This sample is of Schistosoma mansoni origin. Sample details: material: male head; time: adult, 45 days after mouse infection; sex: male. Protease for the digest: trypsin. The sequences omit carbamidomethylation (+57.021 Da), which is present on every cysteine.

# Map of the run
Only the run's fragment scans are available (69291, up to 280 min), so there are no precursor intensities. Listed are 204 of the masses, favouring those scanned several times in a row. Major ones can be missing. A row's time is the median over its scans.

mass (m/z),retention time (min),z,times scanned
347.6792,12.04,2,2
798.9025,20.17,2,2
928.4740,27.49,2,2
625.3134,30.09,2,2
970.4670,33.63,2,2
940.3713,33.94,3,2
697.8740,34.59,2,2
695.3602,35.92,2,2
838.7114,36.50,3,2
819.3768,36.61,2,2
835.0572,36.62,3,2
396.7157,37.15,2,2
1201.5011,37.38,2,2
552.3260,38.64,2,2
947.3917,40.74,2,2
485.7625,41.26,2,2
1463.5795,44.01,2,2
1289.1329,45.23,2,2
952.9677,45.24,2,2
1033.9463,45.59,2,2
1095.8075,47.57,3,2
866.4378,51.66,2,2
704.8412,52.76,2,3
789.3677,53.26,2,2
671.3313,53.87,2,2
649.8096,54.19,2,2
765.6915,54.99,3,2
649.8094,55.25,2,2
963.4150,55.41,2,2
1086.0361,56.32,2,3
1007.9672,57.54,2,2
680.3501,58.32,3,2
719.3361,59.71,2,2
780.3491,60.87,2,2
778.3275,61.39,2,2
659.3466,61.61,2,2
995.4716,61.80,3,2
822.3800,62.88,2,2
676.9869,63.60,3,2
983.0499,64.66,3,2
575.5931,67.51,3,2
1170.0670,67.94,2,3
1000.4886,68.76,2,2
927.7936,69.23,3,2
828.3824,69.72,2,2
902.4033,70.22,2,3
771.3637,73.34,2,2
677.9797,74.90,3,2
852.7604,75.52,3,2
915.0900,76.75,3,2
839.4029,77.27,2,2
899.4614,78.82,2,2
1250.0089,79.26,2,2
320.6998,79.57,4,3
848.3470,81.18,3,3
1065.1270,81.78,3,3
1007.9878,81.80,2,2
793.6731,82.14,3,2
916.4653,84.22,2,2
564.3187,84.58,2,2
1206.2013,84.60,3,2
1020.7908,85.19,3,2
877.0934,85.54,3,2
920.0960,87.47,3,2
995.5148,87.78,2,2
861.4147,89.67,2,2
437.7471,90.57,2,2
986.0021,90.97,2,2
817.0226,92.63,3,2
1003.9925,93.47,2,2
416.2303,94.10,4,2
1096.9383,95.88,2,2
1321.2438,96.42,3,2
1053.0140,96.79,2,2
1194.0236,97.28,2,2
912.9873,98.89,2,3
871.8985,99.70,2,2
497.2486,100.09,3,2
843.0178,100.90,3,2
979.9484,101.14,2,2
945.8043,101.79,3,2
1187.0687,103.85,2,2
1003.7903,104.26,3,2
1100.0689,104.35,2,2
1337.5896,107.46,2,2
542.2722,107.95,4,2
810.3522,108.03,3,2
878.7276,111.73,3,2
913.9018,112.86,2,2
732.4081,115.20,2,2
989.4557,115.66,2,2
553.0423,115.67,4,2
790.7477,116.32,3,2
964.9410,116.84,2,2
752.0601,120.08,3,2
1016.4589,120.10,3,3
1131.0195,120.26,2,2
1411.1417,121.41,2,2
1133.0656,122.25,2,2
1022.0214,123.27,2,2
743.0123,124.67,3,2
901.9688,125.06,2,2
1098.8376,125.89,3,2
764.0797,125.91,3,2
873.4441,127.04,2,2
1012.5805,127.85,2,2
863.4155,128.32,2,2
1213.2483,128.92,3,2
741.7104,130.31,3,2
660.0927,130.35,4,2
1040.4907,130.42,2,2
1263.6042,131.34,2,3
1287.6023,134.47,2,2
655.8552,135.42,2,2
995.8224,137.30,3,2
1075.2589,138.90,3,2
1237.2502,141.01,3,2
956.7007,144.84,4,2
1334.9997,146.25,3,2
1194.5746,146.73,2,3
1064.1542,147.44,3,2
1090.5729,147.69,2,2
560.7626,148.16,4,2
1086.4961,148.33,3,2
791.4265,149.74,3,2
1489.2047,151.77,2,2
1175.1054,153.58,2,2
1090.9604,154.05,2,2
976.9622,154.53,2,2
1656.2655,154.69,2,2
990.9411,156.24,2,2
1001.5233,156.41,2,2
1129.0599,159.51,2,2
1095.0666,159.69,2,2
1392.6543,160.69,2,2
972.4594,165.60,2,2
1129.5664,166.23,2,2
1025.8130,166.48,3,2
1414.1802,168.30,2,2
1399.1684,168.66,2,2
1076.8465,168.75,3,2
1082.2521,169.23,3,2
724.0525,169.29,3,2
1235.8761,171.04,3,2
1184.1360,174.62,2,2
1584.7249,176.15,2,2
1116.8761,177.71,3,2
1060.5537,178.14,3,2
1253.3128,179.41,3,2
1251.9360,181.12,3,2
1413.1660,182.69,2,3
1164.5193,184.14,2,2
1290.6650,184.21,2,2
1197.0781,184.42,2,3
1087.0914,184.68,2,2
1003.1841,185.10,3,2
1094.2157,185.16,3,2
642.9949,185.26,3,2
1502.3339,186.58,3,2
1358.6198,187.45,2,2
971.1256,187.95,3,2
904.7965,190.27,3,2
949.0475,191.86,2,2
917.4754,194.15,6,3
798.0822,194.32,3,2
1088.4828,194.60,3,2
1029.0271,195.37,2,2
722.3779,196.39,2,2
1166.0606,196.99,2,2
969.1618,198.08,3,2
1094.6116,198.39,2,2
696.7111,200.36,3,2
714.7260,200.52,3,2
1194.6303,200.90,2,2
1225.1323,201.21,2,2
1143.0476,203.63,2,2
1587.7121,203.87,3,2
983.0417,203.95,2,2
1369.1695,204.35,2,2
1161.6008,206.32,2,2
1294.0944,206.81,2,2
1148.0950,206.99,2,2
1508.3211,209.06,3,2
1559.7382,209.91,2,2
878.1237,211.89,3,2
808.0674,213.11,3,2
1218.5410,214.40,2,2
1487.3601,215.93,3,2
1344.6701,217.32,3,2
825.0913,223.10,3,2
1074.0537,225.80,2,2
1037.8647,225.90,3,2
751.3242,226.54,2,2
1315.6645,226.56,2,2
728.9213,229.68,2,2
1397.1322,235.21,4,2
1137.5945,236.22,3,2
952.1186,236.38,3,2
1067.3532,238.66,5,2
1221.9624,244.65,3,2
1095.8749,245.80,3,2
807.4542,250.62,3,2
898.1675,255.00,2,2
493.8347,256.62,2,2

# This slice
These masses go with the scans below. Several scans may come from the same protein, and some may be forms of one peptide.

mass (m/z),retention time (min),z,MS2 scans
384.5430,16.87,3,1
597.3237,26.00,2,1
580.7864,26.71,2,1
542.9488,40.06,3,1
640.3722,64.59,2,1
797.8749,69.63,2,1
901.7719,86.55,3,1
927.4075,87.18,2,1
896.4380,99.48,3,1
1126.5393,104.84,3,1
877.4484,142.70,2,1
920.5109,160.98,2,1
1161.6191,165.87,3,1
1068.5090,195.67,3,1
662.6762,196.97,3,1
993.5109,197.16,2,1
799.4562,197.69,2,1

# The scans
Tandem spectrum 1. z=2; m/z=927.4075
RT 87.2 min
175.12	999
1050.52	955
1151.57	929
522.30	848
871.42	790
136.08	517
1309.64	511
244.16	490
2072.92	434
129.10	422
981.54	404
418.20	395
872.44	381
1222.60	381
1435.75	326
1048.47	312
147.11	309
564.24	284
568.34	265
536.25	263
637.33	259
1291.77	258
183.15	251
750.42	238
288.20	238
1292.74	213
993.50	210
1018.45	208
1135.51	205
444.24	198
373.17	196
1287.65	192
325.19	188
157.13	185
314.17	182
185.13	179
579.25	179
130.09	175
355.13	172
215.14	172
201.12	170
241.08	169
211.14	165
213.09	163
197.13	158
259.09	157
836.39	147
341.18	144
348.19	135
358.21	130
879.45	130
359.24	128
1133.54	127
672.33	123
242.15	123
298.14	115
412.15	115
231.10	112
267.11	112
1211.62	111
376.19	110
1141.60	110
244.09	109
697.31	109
Assigned peaks: 175.12 -> y1 | 288.20 -> y2 | 359.24 -> y3 | 522.30 -> y4 | 637.33 -> y5 | 750.42 -> y6 | 879.45 -> y7 | 993.50 -> y8 | 1050.52 -> y9 | 1151.57 -> y10 | 1222.60 -> y11 | 1309.64 -> y12 | 259.09 -> b2 | 241.08 -> b2-H2O | 355.13 -> b3-H2O | 412.15 -> b4-H2O | 231.10 -> a2 | 157.13 -> internal AL-CO | 185.13 -> internal AL | 244.09 -> internal EN | 136.08 -> Y immonium
Best candidate: EENGDSATGNELDYALR
Confidence: 0.99
From: Putative ankyrin 2,3/unc44 (A0A3Q0KP19)

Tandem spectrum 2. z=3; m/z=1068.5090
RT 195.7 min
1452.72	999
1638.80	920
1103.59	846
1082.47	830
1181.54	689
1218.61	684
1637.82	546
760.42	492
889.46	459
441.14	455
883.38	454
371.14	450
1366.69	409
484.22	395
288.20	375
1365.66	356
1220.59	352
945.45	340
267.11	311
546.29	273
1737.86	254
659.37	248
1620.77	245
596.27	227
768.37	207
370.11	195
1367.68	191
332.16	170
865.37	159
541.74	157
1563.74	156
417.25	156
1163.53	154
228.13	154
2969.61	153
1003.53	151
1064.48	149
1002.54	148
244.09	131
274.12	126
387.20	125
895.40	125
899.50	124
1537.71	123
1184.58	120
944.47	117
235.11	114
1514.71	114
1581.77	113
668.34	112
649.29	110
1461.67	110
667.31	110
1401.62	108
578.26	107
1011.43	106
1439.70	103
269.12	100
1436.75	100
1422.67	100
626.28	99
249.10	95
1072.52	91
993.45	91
Assigned peaks: 288.20 -> y2 | 417.25 -> y3 | 546.29 -> y4 | 659.37 -> y5 | 760.42 -> y6 | 889.46 -> y7 | 1002.54 -> y8 | 1103.59 -> y9 | 1218.61 -> y10 | 1452.72 -> y12 | 1637.82 -> y14 | 267.11 -> b2 | 596.27 -> b5 | 667.31 -> b6 | 883.38 -> b8 | 1011.43 -> b9 | 1082.47 -> b10 | 541.74 -> b10++ | 1181.54 -> b11 | 993.45 -> b19++ | 1563.74 -> y13-NH3 | 1620.77 -> y14-NH3 | 249.10 -> b2-H2O | 578.26 -> b5-H2O | 649.29 -> b6-H2O | 865.37 -> b8-H2O | 1064.48 -> b10-H2O | 1163.53 -> b11-H2O | 228.13 -> internal VQ | 235.11 -> internal SF | 244.09 -> internal DQ
Best candidate: EHSLEATDQAVQSAVGQSFDTLETLEELR
Confidence: 0.90
From: Putative ankyrin 2,3/unc44 (A0A3Q0KP19)

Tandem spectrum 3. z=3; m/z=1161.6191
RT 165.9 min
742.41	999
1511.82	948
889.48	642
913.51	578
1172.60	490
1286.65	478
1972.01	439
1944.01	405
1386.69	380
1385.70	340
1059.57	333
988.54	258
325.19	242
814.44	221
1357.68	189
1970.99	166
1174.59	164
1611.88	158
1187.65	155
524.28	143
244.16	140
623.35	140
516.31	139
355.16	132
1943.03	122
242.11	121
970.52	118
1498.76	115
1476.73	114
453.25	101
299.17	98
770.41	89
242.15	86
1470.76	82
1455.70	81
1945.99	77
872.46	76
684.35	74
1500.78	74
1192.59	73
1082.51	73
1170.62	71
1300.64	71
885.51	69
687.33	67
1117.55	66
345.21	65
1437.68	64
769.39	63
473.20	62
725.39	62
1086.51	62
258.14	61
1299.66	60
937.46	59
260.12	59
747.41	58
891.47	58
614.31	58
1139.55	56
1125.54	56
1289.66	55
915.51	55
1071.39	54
Assigned peaks: 516.31 -> y5 | 742.41 -> y7 | 889.48 -> y8 | 988.54 -> y9 | 1059.57 -> y10 | 1187.65 -> y11 | 1511.82 -> y14 | 814.44 -> b7 | 913.51 -> b8 | 970.52 -> b9 | 1172.60 -> b11 | 1286.65 -> b13 | 1385.70 -> b14 | 1498.76 -> b15 | 1972.01 -> b20 | 258.14 -> y2-NH3 | 725.39 -> y7-NH3 | 872.46 -> y8-NH3 | 1170.62 -> y11-NH3 | 747.41 -> y14-H2O++ | 684.35 -> b14-H2O++ | 242.15 -> internal LQ | 299.17 -> internal VQA | 325.19 -> internal VPQ | 355.16 -> internal PEGA | 453.25 -> internal PQVQ | 524.28 -> internal PQVQA | 623.35 -> internal PQVQAV | 1386.69 -> b14 iso1
Best candidate: IRQESSLVGSDGGVLSSTVVPQVQAVFPEGALQK
Confidence: 0.90
From: Putative ankyrin 2,3/unc44 (A0A3Q0KP19)

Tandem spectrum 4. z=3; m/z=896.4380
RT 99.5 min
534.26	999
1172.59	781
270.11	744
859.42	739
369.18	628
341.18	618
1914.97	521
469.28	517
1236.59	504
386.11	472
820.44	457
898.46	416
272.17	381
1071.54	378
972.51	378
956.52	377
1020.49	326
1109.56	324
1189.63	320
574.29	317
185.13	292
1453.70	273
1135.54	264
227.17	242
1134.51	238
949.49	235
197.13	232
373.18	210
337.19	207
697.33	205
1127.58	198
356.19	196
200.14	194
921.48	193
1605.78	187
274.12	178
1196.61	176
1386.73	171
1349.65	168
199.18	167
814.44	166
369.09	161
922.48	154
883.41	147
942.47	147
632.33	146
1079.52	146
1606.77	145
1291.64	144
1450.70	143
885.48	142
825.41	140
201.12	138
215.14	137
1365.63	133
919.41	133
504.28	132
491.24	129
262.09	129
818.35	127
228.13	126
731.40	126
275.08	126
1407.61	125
Assigned peaks: 272.17 -> y2 | 574.29 -> y5 | 859.42 -> y8 | 972.51 -> y9 | 1109.56 -> y10 | 1196.61 -> y11 | 215.14 -> b2 | 197.13 -> b2-H2O
Best candidate: ITPMHDESEPILQSHLGLDSQSPR
Confidence: 0.90
From: Putative ankyrin 2,3/unc44 (A0A3Q0KP19)

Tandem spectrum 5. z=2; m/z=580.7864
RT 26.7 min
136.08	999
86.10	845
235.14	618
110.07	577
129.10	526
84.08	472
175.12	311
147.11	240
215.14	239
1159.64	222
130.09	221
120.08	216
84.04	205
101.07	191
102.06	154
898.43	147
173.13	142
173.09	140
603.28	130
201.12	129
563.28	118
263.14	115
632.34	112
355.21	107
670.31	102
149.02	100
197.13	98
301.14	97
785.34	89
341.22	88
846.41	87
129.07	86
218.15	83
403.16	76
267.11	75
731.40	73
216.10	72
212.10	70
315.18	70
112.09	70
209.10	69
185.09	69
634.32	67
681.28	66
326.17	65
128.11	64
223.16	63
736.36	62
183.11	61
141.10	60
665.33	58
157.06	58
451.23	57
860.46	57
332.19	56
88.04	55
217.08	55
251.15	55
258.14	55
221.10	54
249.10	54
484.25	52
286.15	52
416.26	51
Assigned peaks: 147.11 -> y1 | 218.15 -> y2 | 355.21 -> y3 | 484.25 -> y4 | 670.31 -> y6 | 785.34 -> y7 | 898.43 -> y8 | 263.14 -> b2 | 129.10 -> y1-H2O | 130.09 -> y1-NH3 | 201.12 -> y2-NH3 | 235.14 -> a2 | 209.10 -> internal HA | 249.10 -> internal EH-H2O | 267.11 -> internal EH | 84.04 -> E-H2O immonium | 84.08 -> K-NH3 immonium | 86.10 -> L/I immonium | 88.04 -> D immonium | 102.06 -> E immonium | 110.07 -> H immonium | 136.08 -> Y immonium
Best candidate: YVLDADEHAK
Confidence: 0.90
From: Putative ankyrin 2,3/unc44 (A0A3Q0KP19)

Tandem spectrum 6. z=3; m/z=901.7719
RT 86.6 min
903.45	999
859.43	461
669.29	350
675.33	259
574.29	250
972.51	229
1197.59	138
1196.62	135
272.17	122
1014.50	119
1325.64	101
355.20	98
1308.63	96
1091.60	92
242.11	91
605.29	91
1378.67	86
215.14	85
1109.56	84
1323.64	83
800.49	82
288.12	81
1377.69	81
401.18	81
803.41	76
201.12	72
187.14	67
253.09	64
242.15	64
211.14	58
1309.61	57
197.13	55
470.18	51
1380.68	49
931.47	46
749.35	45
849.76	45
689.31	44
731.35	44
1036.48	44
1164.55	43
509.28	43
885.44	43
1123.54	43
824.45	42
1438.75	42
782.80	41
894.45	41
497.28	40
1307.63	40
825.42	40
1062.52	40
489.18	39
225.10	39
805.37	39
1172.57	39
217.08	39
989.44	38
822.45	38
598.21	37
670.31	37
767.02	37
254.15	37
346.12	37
Relative to scan 4, this peptide measures about 16.00 Da heavier. Shared peaks include scan 4's b2, y2, y5, y8, y9 and y10.
Assigned peaks: 272.17 -> y2 | 574.29 -> y5 | 689.31 -> y6 | 859.43 -> y8 | 972.51 -> y9 | 1109.56 -> y10 | 824.45 -> y15++ | 215.14 -> b2 | 1307.63 -> y12-NH3 | 197.13 -> b2-H2O | 1164.55 -> b21-NH3++ | 187.14 -> a2 | 346.12 -> internal ESE
Best candidate: ITPM(+15.99)HDESEPILQSHLGLDSQSPR
Confidence: 0.90
From: Putative ankyrin 2,3/unc44 (A0A3Q0KP19)

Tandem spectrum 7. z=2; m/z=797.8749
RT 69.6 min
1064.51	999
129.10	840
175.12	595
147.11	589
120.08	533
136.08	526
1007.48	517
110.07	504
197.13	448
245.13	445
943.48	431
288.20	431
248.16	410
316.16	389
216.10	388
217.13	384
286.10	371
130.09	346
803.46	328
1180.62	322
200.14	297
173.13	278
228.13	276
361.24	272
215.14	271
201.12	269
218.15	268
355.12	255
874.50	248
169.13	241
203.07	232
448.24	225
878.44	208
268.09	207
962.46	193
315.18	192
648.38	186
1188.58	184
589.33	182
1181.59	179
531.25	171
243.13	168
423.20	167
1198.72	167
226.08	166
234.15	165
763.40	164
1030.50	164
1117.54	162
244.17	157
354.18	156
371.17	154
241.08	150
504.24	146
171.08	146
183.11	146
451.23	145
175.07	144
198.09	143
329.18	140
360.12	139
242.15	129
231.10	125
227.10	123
Assigned peaks: 147.11 -> y1 | 248.16 -> y2 | 361.24 -> y3 | 648.38 -> y6 | 878.44 -> y8 | 1007.48 -> y9 | 504.24 -> y9++ | 1064.51 -> y10 | 203.07 -> b2 | 531.25 -> b5 | 129.10 -> y1-H2O | 130.09 -> y1-NH3 | 286.10 -> b3-H2O | 175.07 -> a2 | 329.18 -> internal TNL
Best candidate: DSTNLGEDDTSVITK
Confidence: 0.99
From: Putative ankyrin 2,3/unc44 (A0A3Q0KP19)

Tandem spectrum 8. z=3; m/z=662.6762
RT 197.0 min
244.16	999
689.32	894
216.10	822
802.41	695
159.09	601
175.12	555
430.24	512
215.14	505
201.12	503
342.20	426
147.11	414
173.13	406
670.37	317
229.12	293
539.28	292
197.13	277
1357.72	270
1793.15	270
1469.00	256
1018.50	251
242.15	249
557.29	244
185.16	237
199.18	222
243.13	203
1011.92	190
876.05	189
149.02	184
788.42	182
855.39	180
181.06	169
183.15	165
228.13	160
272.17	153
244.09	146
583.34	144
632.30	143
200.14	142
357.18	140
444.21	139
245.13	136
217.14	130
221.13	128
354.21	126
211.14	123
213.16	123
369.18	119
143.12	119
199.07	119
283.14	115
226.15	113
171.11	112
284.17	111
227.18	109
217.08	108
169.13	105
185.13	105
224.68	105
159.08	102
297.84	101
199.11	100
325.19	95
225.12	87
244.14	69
Assigned peaks: 147.11 -> y1 | 244.16 -> y2 | 430.24 -> y3 | 632.30 -> y5 | 689.32 -> y6 | 802.41 -> y7 | 216.10 -> b2 | 444.21 -> b4 | 557.29 -> b5 | 670.37 -> b6 | 226.15 -> y2-H2O | 199.07 -> b2-NH3 | 539.28 -> b5-H2O | 143.12 -> internal VA-CO | 171.11 -> internal VA | 199.18 -> internal LL-CO | 200.14 -> internal QV-CO | 201.12 -> internal ID-CO | 215.14 -> internal EI-CO | 217.08 -> internal SE | 225.12 -> internal EI-H2O | 227.18 -> internal LL | 228.13 -> internal QV | 229.12 -> internal ID | 242.15 -> internal QI | 243.13 -> internal EI | 342.20 -> internal IDL | 357.18 -> internal QID | 159.09 -> W immonium
Best candidate: SQIDLLQVASEIGSDWPK
Confidence: 0.99
From: Putative ankyrin 2,3/unc44 (A0A3Q0KP19)

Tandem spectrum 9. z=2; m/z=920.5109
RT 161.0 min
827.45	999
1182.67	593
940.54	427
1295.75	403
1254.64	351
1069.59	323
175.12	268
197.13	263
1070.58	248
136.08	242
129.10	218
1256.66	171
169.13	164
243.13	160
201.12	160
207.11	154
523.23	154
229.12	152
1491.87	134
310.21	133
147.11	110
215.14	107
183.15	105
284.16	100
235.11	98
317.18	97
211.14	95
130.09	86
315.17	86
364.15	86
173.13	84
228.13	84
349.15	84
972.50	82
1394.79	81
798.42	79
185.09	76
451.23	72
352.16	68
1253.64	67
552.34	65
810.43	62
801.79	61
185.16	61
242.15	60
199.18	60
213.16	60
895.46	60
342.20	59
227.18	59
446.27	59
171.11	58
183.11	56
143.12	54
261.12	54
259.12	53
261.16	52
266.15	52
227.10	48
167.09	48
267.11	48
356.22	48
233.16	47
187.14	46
Assigned peaks: 175.12 -> y1 | 446.27 -> y4 | 827.45 -> y7 | 940.54 -> y8 | 1069.59 -> y9 | 1182.67 -> y10 | 1295.75 -> y11 | 1491.87 -> y13 | 349.15 -> b3 | 810.43 -> y7-NH3 | 266.15 -> internal SPV-H2O | 284.16 -> internal SPV | 310.21 -> internal PVL | 356.22 -> internal LLE | 552.34 -> internal PVLLE
Best candidate: FNSPVLLEIPHFASLR
Confidence: 0.99
From: Putative ankyrin 2,3/unc44 (A0A3Q0KP19)

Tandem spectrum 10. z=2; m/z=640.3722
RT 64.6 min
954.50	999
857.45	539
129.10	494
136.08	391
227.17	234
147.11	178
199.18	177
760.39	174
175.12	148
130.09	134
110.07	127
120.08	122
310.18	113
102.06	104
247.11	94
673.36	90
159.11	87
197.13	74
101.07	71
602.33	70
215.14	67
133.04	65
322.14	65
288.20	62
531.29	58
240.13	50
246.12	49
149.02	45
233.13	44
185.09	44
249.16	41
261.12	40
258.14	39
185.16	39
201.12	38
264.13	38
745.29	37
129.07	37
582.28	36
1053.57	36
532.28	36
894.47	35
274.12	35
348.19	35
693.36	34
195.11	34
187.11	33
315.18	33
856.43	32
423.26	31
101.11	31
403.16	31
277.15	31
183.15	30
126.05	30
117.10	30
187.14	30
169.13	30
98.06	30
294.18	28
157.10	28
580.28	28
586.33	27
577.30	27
Assigned peaks: 175.12 -> y1 | 531.29 -> y5 | 602.33 -> y6 | 673.36 -> y7 | 760.39 -> y8 | 857.45 -> y9 | 954.50 -> y10 | 1053.57 -> y11 | 227.17 -> b2 | 199.18 -> a2 | 157.10 -> internal PS-CO | 169.13 -> internal VP-CO | 185.09 -> internal PS | 195.11 -> internal PP | 197.13 -> internal VP | 294.18 -> internal VPP
Best candidate: ILVPPSAASAPTR
Confidence: 0.99
From: Putative ankyrin 2,3/unc44 (A0A3Q0KP19)

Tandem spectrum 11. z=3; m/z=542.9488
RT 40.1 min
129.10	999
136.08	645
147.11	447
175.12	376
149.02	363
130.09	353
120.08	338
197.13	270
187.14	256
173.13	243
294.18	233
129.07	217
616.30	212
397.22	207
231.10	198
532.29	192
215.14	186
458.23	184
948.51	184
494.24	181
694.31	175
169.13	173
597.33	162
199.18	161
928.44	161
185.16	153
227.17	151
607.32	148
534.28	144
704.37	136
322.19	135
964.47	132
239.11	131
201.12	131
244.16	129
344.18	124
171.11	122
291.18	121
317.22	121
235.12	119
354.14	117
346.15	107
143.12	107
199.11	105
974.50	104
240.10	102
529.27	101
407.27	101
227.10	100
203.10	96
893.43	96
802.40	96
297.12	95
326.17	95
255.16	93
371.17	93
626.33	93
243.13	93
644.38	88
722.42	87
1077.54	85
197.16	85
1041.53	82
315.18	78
Assigned peaks: 397.22 -> y4 | 534.28 -> y5 | 893.43 -> y9 | 964.47 -> y10 | 1077.54 -> y11 | 239.11 -> b2-H2O | 240.10 -> b2-NH3 | 532.29 -> b5-H2O
Best candidate: QQPPVIASSNAHHGLA
Confidence: 0.90
From: Putative ankyrin 2,3/unc44 (A0A3Q0KP19)

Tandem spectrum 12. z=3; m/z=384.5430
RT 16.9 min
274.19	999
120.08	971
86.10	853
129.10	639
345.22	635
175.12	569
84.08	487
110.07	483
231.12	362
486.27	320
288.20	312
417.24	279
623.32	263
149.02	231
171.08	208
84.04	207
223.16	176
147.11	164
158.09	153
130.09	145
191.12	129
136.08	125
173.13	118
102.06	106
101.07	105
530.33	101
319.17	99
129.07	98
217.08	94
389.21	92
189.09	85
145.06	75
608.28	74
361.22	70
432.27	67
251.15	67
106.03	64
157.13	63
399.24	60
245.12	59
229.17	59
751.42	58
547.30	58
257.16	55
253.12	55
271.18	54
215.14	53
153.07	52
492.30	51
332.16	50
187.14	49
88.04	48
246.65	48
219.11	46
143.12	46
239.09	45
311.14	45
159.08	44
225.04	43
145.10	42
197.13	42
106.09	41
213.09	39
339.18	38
Assigned peaks: 175.12 -> y1 | 274.19 -> y2 | 389.21 -> y3 | 486.27 -> y4 | 623.32 -> y5 | 751.42 -> y6 | 217.08 -> b2 | 158.09 -> y1-NH3 | 257.16 -> y2-NH3 | 189.09 -> a2 | 84.08 -> K-NH3 immonium | 86.10 -> L/I immonium | 88.04 -> D immonium | 110.07 -> H immonium
Best candidate: TDALKHPDVR
Confidence: 0.99
From: Putative ankyrin 2,3/unc44 (A0A3Q0KP19)

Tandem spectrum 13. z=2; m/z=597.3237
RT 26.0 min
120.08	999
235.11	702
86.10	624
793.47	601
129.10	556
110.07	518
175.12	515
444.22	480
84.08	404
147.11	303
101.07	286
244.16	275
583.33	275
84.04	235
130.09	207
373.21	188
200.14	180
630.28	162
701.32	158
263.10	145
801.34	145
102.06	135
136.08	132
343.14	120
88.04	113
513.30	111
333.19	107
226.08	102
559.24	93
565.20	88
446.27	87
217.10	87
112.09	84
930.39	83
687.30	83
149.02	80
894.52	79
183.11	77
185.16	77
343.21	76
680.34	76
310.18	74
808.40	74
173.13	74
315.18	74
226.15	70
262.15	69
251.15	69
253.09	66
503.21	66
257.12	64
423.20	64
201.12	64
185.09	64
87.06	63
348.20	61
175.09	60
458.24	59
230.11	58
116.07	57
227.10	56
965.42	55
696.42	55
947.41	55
Assigned peaks: 175.12 -> y1 | 262.15 -> y2 | 333.19 -> y3 | 446.27 -> y4 | 583.33 -> y5 | 696.42 -> y6 | 793.47 -> y7 | 894.52 -> y8 | 315.18 -> y3-H2O | 458.24 -> b9-NH3++ | 348.20 -> internal PLH | 84.04 -> Q-NH3 immonium | 86.10 -> L/I immonium | 87.06 -> N immonium | 101.07 -> Q immonium | 110.07 -> H immonium | 112.09 -> R-NH3 immonium
Best candidate: GNQTPLHIASR
Confidence: 0.99
From: Putative ankyrin 2,3/unc44 (A0A3Q0KP19)
Probably co-isolated: DFENQDGPDR/2 at m/z 596.75, with 263.10 -> b2 | 444.22 -> y4 | 559.24 -> y5 | 687.30 -> y6 | 801.34 -> y7 | 930.39 -> y8

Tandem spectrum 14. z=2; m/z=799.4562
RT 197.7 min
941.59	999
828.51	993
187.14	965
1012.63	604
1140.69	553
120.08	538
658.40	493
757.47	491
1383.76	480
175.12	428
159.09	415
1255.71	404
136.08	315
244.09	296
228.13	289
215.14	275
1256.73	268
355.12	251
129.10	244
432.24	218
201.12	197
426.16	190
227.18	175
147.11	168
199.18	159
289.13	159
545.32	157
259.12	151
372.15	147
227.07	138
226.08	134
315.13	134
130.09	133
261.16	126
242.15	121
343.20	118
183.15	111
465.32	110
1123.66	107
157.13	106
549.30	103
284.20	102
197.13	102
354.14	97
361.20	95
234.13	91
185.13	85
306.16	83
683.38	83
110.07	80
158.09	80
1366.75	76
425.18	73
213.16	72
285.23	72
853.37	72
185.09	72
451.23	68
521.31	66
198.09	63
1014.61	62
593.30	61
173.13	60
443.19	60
Assigned peaks: 175.12 -> y1 | 361.20 -> y2 | 432.24 -> y3 | 545.32 -> y4 | 658.40 -> y5 | 757.47 -> y6 | 828.51 -> y7 | 941.59 -> y8 | 1012.63 -> y9 | 1140.69 -> y10 | 1255.71 -> y11 | 1383.76 -> y12 | 215.14 -> b2 | 343.20 -> b3 | 158.09 -> y1-NH3 | 1123.66 -> y10-NH3 | 1366.75 -> y12-NH3 | 683.38 -> y12-H2O++ | 197.13 -> b2-H2O | 187.14 -> a2 | 157.13 -> internal AL-CO | 185.13 -> internal AL | 199.18 -> internal LL-CO | 213.16 -> internal VL | 227.18 -> internal LL | 242.15 -> internal IQ | 244.09 -> internal QD | 284.20 -> internal LAV | 315.13 -> internal DQA | 372.15 -> internal QDQ | 443.19 -> internal QDQA | 159.09 -> W immonium
Best candidate: TIQDQALAVLLAWR
Confidence: 0.99
From: Putative ankyrin 2,3/unc44 (A0A3Q0KP19)

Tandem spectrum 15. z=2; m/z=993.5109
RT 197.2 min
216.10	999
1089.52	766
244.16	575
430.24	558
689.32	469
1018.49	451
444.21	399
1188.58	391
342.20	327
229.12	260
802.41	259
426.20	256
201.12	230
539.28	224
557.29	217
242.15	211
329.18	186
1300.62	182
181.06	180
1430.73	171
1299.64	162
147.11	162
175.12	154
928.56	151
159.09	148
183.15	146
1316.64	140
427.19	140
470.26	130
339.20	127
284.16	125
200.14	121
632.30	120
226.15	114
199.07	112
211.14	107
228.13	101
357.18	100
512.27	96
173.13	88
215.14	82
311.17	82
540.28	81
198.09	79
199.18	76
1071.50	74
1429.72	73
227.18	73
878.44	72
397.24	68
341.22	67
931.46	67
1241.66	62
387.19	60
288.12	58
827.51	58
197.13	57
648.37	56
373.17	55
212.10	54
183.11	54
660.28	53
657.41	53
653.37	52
Same neutral mass as scan 8, in a different charge state and at about the same time. Shared peaks include scan 8's b4, b5, y1, y2, y3, y5, y6 and y7.
Assigned peaks: 147.11 -> y1 | 244.16 -> y2 | 430.24 -> y3 | 632.30 -> y5 | 689.32 -> y6 | 802.41 -> y7 | 1018.49 -> y9 | 1089.52 -> y10 | 1188.58 -> y11 | 1316.64 -> y12 | 1429.72 -> y13 | 216.10 -> b2 | 329.18 -> b3 | 444.21 -> b4 | 557.29 -> b5 | 226.15 -> y2-H2O | 1071.50 -> y10-H2O | 198.09 -> b2-H2O | 199.07 -> b2-NH3 | 311.17 -> b3-H2O | 426.20 -> b4-H2O | 427.19 -> b4-NH3 | 539.28 -> b5-H2O | 199.18 -> internal LL-CO | 200.14 -> internal QV-CO | 201.12 -> internal ID-CO | 227.18 -> internal LL | 228.13 -> internal QV | 229.12 -> internal ID | 242.15 -> internal QI | 288.12 -> internal ASE | 341.22 -> internal LQV | 342.20 -> internal IDL | 357.18 -> internal QID | 373.17 -> internal IGSD | 387.19 -> internal VASE | 470.26 -> internal QIDL | 159.09 -> W immonium
Best candidate: SQIDLLQVASEIGSDWPK
Confidence: 0.99
From: Putative ankyrin 2,3/unc44 (A0A3Q0KP19)

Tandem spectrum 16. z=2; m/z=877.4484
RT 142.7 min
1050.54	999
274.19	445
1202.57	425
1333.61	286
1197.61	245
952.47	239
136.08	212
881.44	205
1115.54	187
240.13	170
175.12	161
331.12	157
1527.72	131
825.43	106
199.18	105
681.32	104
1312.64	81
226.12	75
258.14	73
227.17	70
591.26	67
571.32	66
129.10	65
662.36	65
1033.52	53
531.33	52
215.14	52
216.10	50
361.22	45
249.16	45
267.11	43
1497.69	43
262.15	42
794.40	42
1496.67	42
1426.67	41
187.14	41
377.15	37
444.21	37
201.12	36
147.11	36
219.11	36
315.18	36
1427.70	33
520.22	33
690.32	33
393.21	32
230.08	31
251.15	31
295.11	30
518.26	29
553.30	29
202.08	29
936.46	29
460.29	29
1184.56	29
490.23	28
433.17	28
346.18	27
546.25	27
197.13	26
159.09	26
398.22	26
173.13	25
Assigned peaks: 175.12 -> y1 | 262.15 -> y2 | 361.22 -> y3 | 460.29 -> y4 | 531.33 -> y5 | 662.36 -> y6 | 825.43 -> y7 | 1050.54 -> y9 | 1197.61 -> y10 | 1312.64 -> y11 | 1426.67 -> y12 | 1527.72 -> y13 | 227.17 -> b2 | 936.46 -> y8-NH3 | 1033.52 -> y9-NH3 | 199.18 -> a2 | 187.14 -> internal LT-CO | 197.13 -> internal LT-H2O | 202.08 -> internal ND-CO | 215.14 -> internal LT | 216.10 -> internal TN | 226.12 -> internal PQ | 230.08 -> internal ND | 267.11 -> internal YM-CO | 295.11 -> internal YM | 331.12 -> internal TND | 377.15 -> internal NDF | 444.21 -> internal LTND | 520.22 -> internal PQYM | 591.26 -> internal PQYMA | 690.32 -> internal PQYMAV | 136.08 -> Y immonium
Best candidate: ILTNDFPQYMAVVSR
Confidence: 0.99
From: Putative ankyrin 2,3/unc44 (A0A3Q0KP19)
Probably co-isolated: GSLYMSYASIYEDVR/2 at m/z 877.41, with 258.14 -> b3 | 274.19 -> y2 | 518.26 -> y4 | 681.32 -> y5 | 794.40 -> y6 | 881.44 -> y7 | 952.47 -> y8 | 1115.54 -> y9 | 1202.57 -> y10 | 1333.61 -> y11 | 1496.67 -> y12

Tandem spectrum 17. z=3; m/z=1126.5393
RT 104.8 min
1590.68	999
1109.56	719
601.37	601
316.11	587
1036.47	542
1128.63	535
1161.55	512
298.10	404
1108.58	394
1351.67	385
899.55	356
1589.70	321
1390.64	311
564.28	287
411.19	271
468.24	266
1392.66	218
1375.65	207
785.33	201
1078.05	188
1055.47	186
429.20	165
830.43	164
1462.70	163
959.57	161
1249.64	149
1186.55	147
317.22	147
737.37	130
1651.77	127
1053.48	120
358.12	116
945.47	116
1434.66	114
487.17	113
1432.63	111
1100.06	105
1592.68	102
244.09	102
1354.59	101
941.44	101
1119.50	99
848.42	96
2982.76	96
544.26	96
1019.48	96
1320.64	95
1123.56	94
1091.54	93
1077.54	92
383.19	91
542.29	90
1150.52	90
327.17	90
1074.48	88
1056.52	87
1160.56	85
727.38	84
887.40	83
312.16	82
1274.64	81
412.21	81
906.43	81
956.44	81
Assigned peaks: 317.22 -> y3 | 601.37 -> y6 | 830.43 -> y8 | 945.47 -> y9 | 1161.55 -> y11 | 1274.64 -> y12 | 316.11 -> b3 | 429.20 -> b4 | 542.29 -> b5 | 1462.70 -> b13 | 1056.52 -> y10-H2O | 298.10 -> b3-H2O | 411.19 -> b4-H2O | 327.17 -> internal PTQ
Best candidate: EADLLSPTQIHQEQHSTTSLSEDNN(+0.98)GNIGLK
Confidence: 0.85
From: Putative ankyrin 2,3/unc44 (A0A3Q0KP19)

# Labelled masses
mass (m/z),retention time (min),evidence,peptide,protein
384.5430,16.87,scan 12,TDALKHPDVR,"Putative ankyrin 2,3/unc44 (A0A3Q0KP19)"
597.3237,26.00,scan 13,GNQTPLHIASR,"Putative ankyrin 2,3/unc44 (A0A3Q0KP19)"
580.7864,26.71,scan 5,YVLDADEHAK,"Putative ankyrin 2,3/unc44 (A0A3Q0KP19)"
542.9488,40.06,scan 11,QQPPVIASSNAHHGLA,"Putative ankyrin 2,3/unc44 (A0A3Q0KP19)"
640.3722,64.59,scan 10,ILVPPSAASAPTR,"Putative ankyrin 2,3/unc44 (A0A3Q0KP19)"
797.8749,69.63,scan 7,DSTNLGEDDTSVITK,"Putative ankyrin 2,3/unc44 (A0A3Q0KP19)"
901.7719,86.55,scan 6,ITPM(+15.99)HDESEPILQSHLGLDSQSPR,"Putative ankyrin 2,3/unc44 (A0A3Q0KP19)"
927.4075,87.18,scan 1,EENGDSATGNELDYALR,"Putative ankyrin 2,3/unc44 (A0A3Q0KP19)"
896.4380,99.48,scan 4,ITPMHDESEPILQSHLGLDSQSPR,"Putative ankyrin 2,3/unc44 (A0A3Q0KP19)"
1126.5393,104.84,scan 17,EADLLSPTQIHQEQHSTTSLSEDNN(+0.98)GNIGLK,"Putative ankyrin 2,3/unc44 (A0A3Q0KP19)"
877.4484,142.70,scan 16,ILTNDFPQYMAVVSR,"Putative ankyrin 2,3/unc44 (A0A3Q0KP19)"
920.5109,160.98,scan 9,FNSPVLLEIPHFASLR,"Putative ankyrin 2,3/unc44 (A0A3Q0KP19)"
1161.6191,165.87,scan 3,IRQESSLVGSDGGVLSSTVVPQVQAVFPEGALQK,"Putative ankyrin 2,3/unc44 (A0A3Q0KP19)"
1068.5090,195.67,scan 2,EHSLEATDQAVQSAVGQSFDTLETLEELR,"Putative ankyrin 2,3/unc44 (A0A3Q0KP19)"
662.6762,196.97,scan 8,SQIDLLQVASEIGSDWPK,"Putative ankyrin 2,3/unc44 (A0A3Q0KP19)"
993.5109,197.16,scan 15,SQIDLLQVASEIGSDWPK,"Putative ankyrin 2,3/unc44 (A0A3Q0KP19)"
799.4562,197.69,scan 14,TIQDQALAVLLAWR,"Putative ankyrin 2,3/unc44 (A0A3Q0KP19)"

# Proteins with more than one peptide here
- Scans 1, 2, 3, 4, 5, 6, 7, 8, 9, 10, 11, 12, 13, 14, 15, 16 and 17: 15 peptides of Putative ankyrin 2,3/unc44 (A0A3Q0KP19). These scans cover residues 6-20, 482-492, 1071-1083, 1120-1135, 1154-1182, 1189-1237, 1603-1620, 1689-1719, 1736-1745, 1803-1836, 1970-2000 and 2173-2188 of its 2201 residues.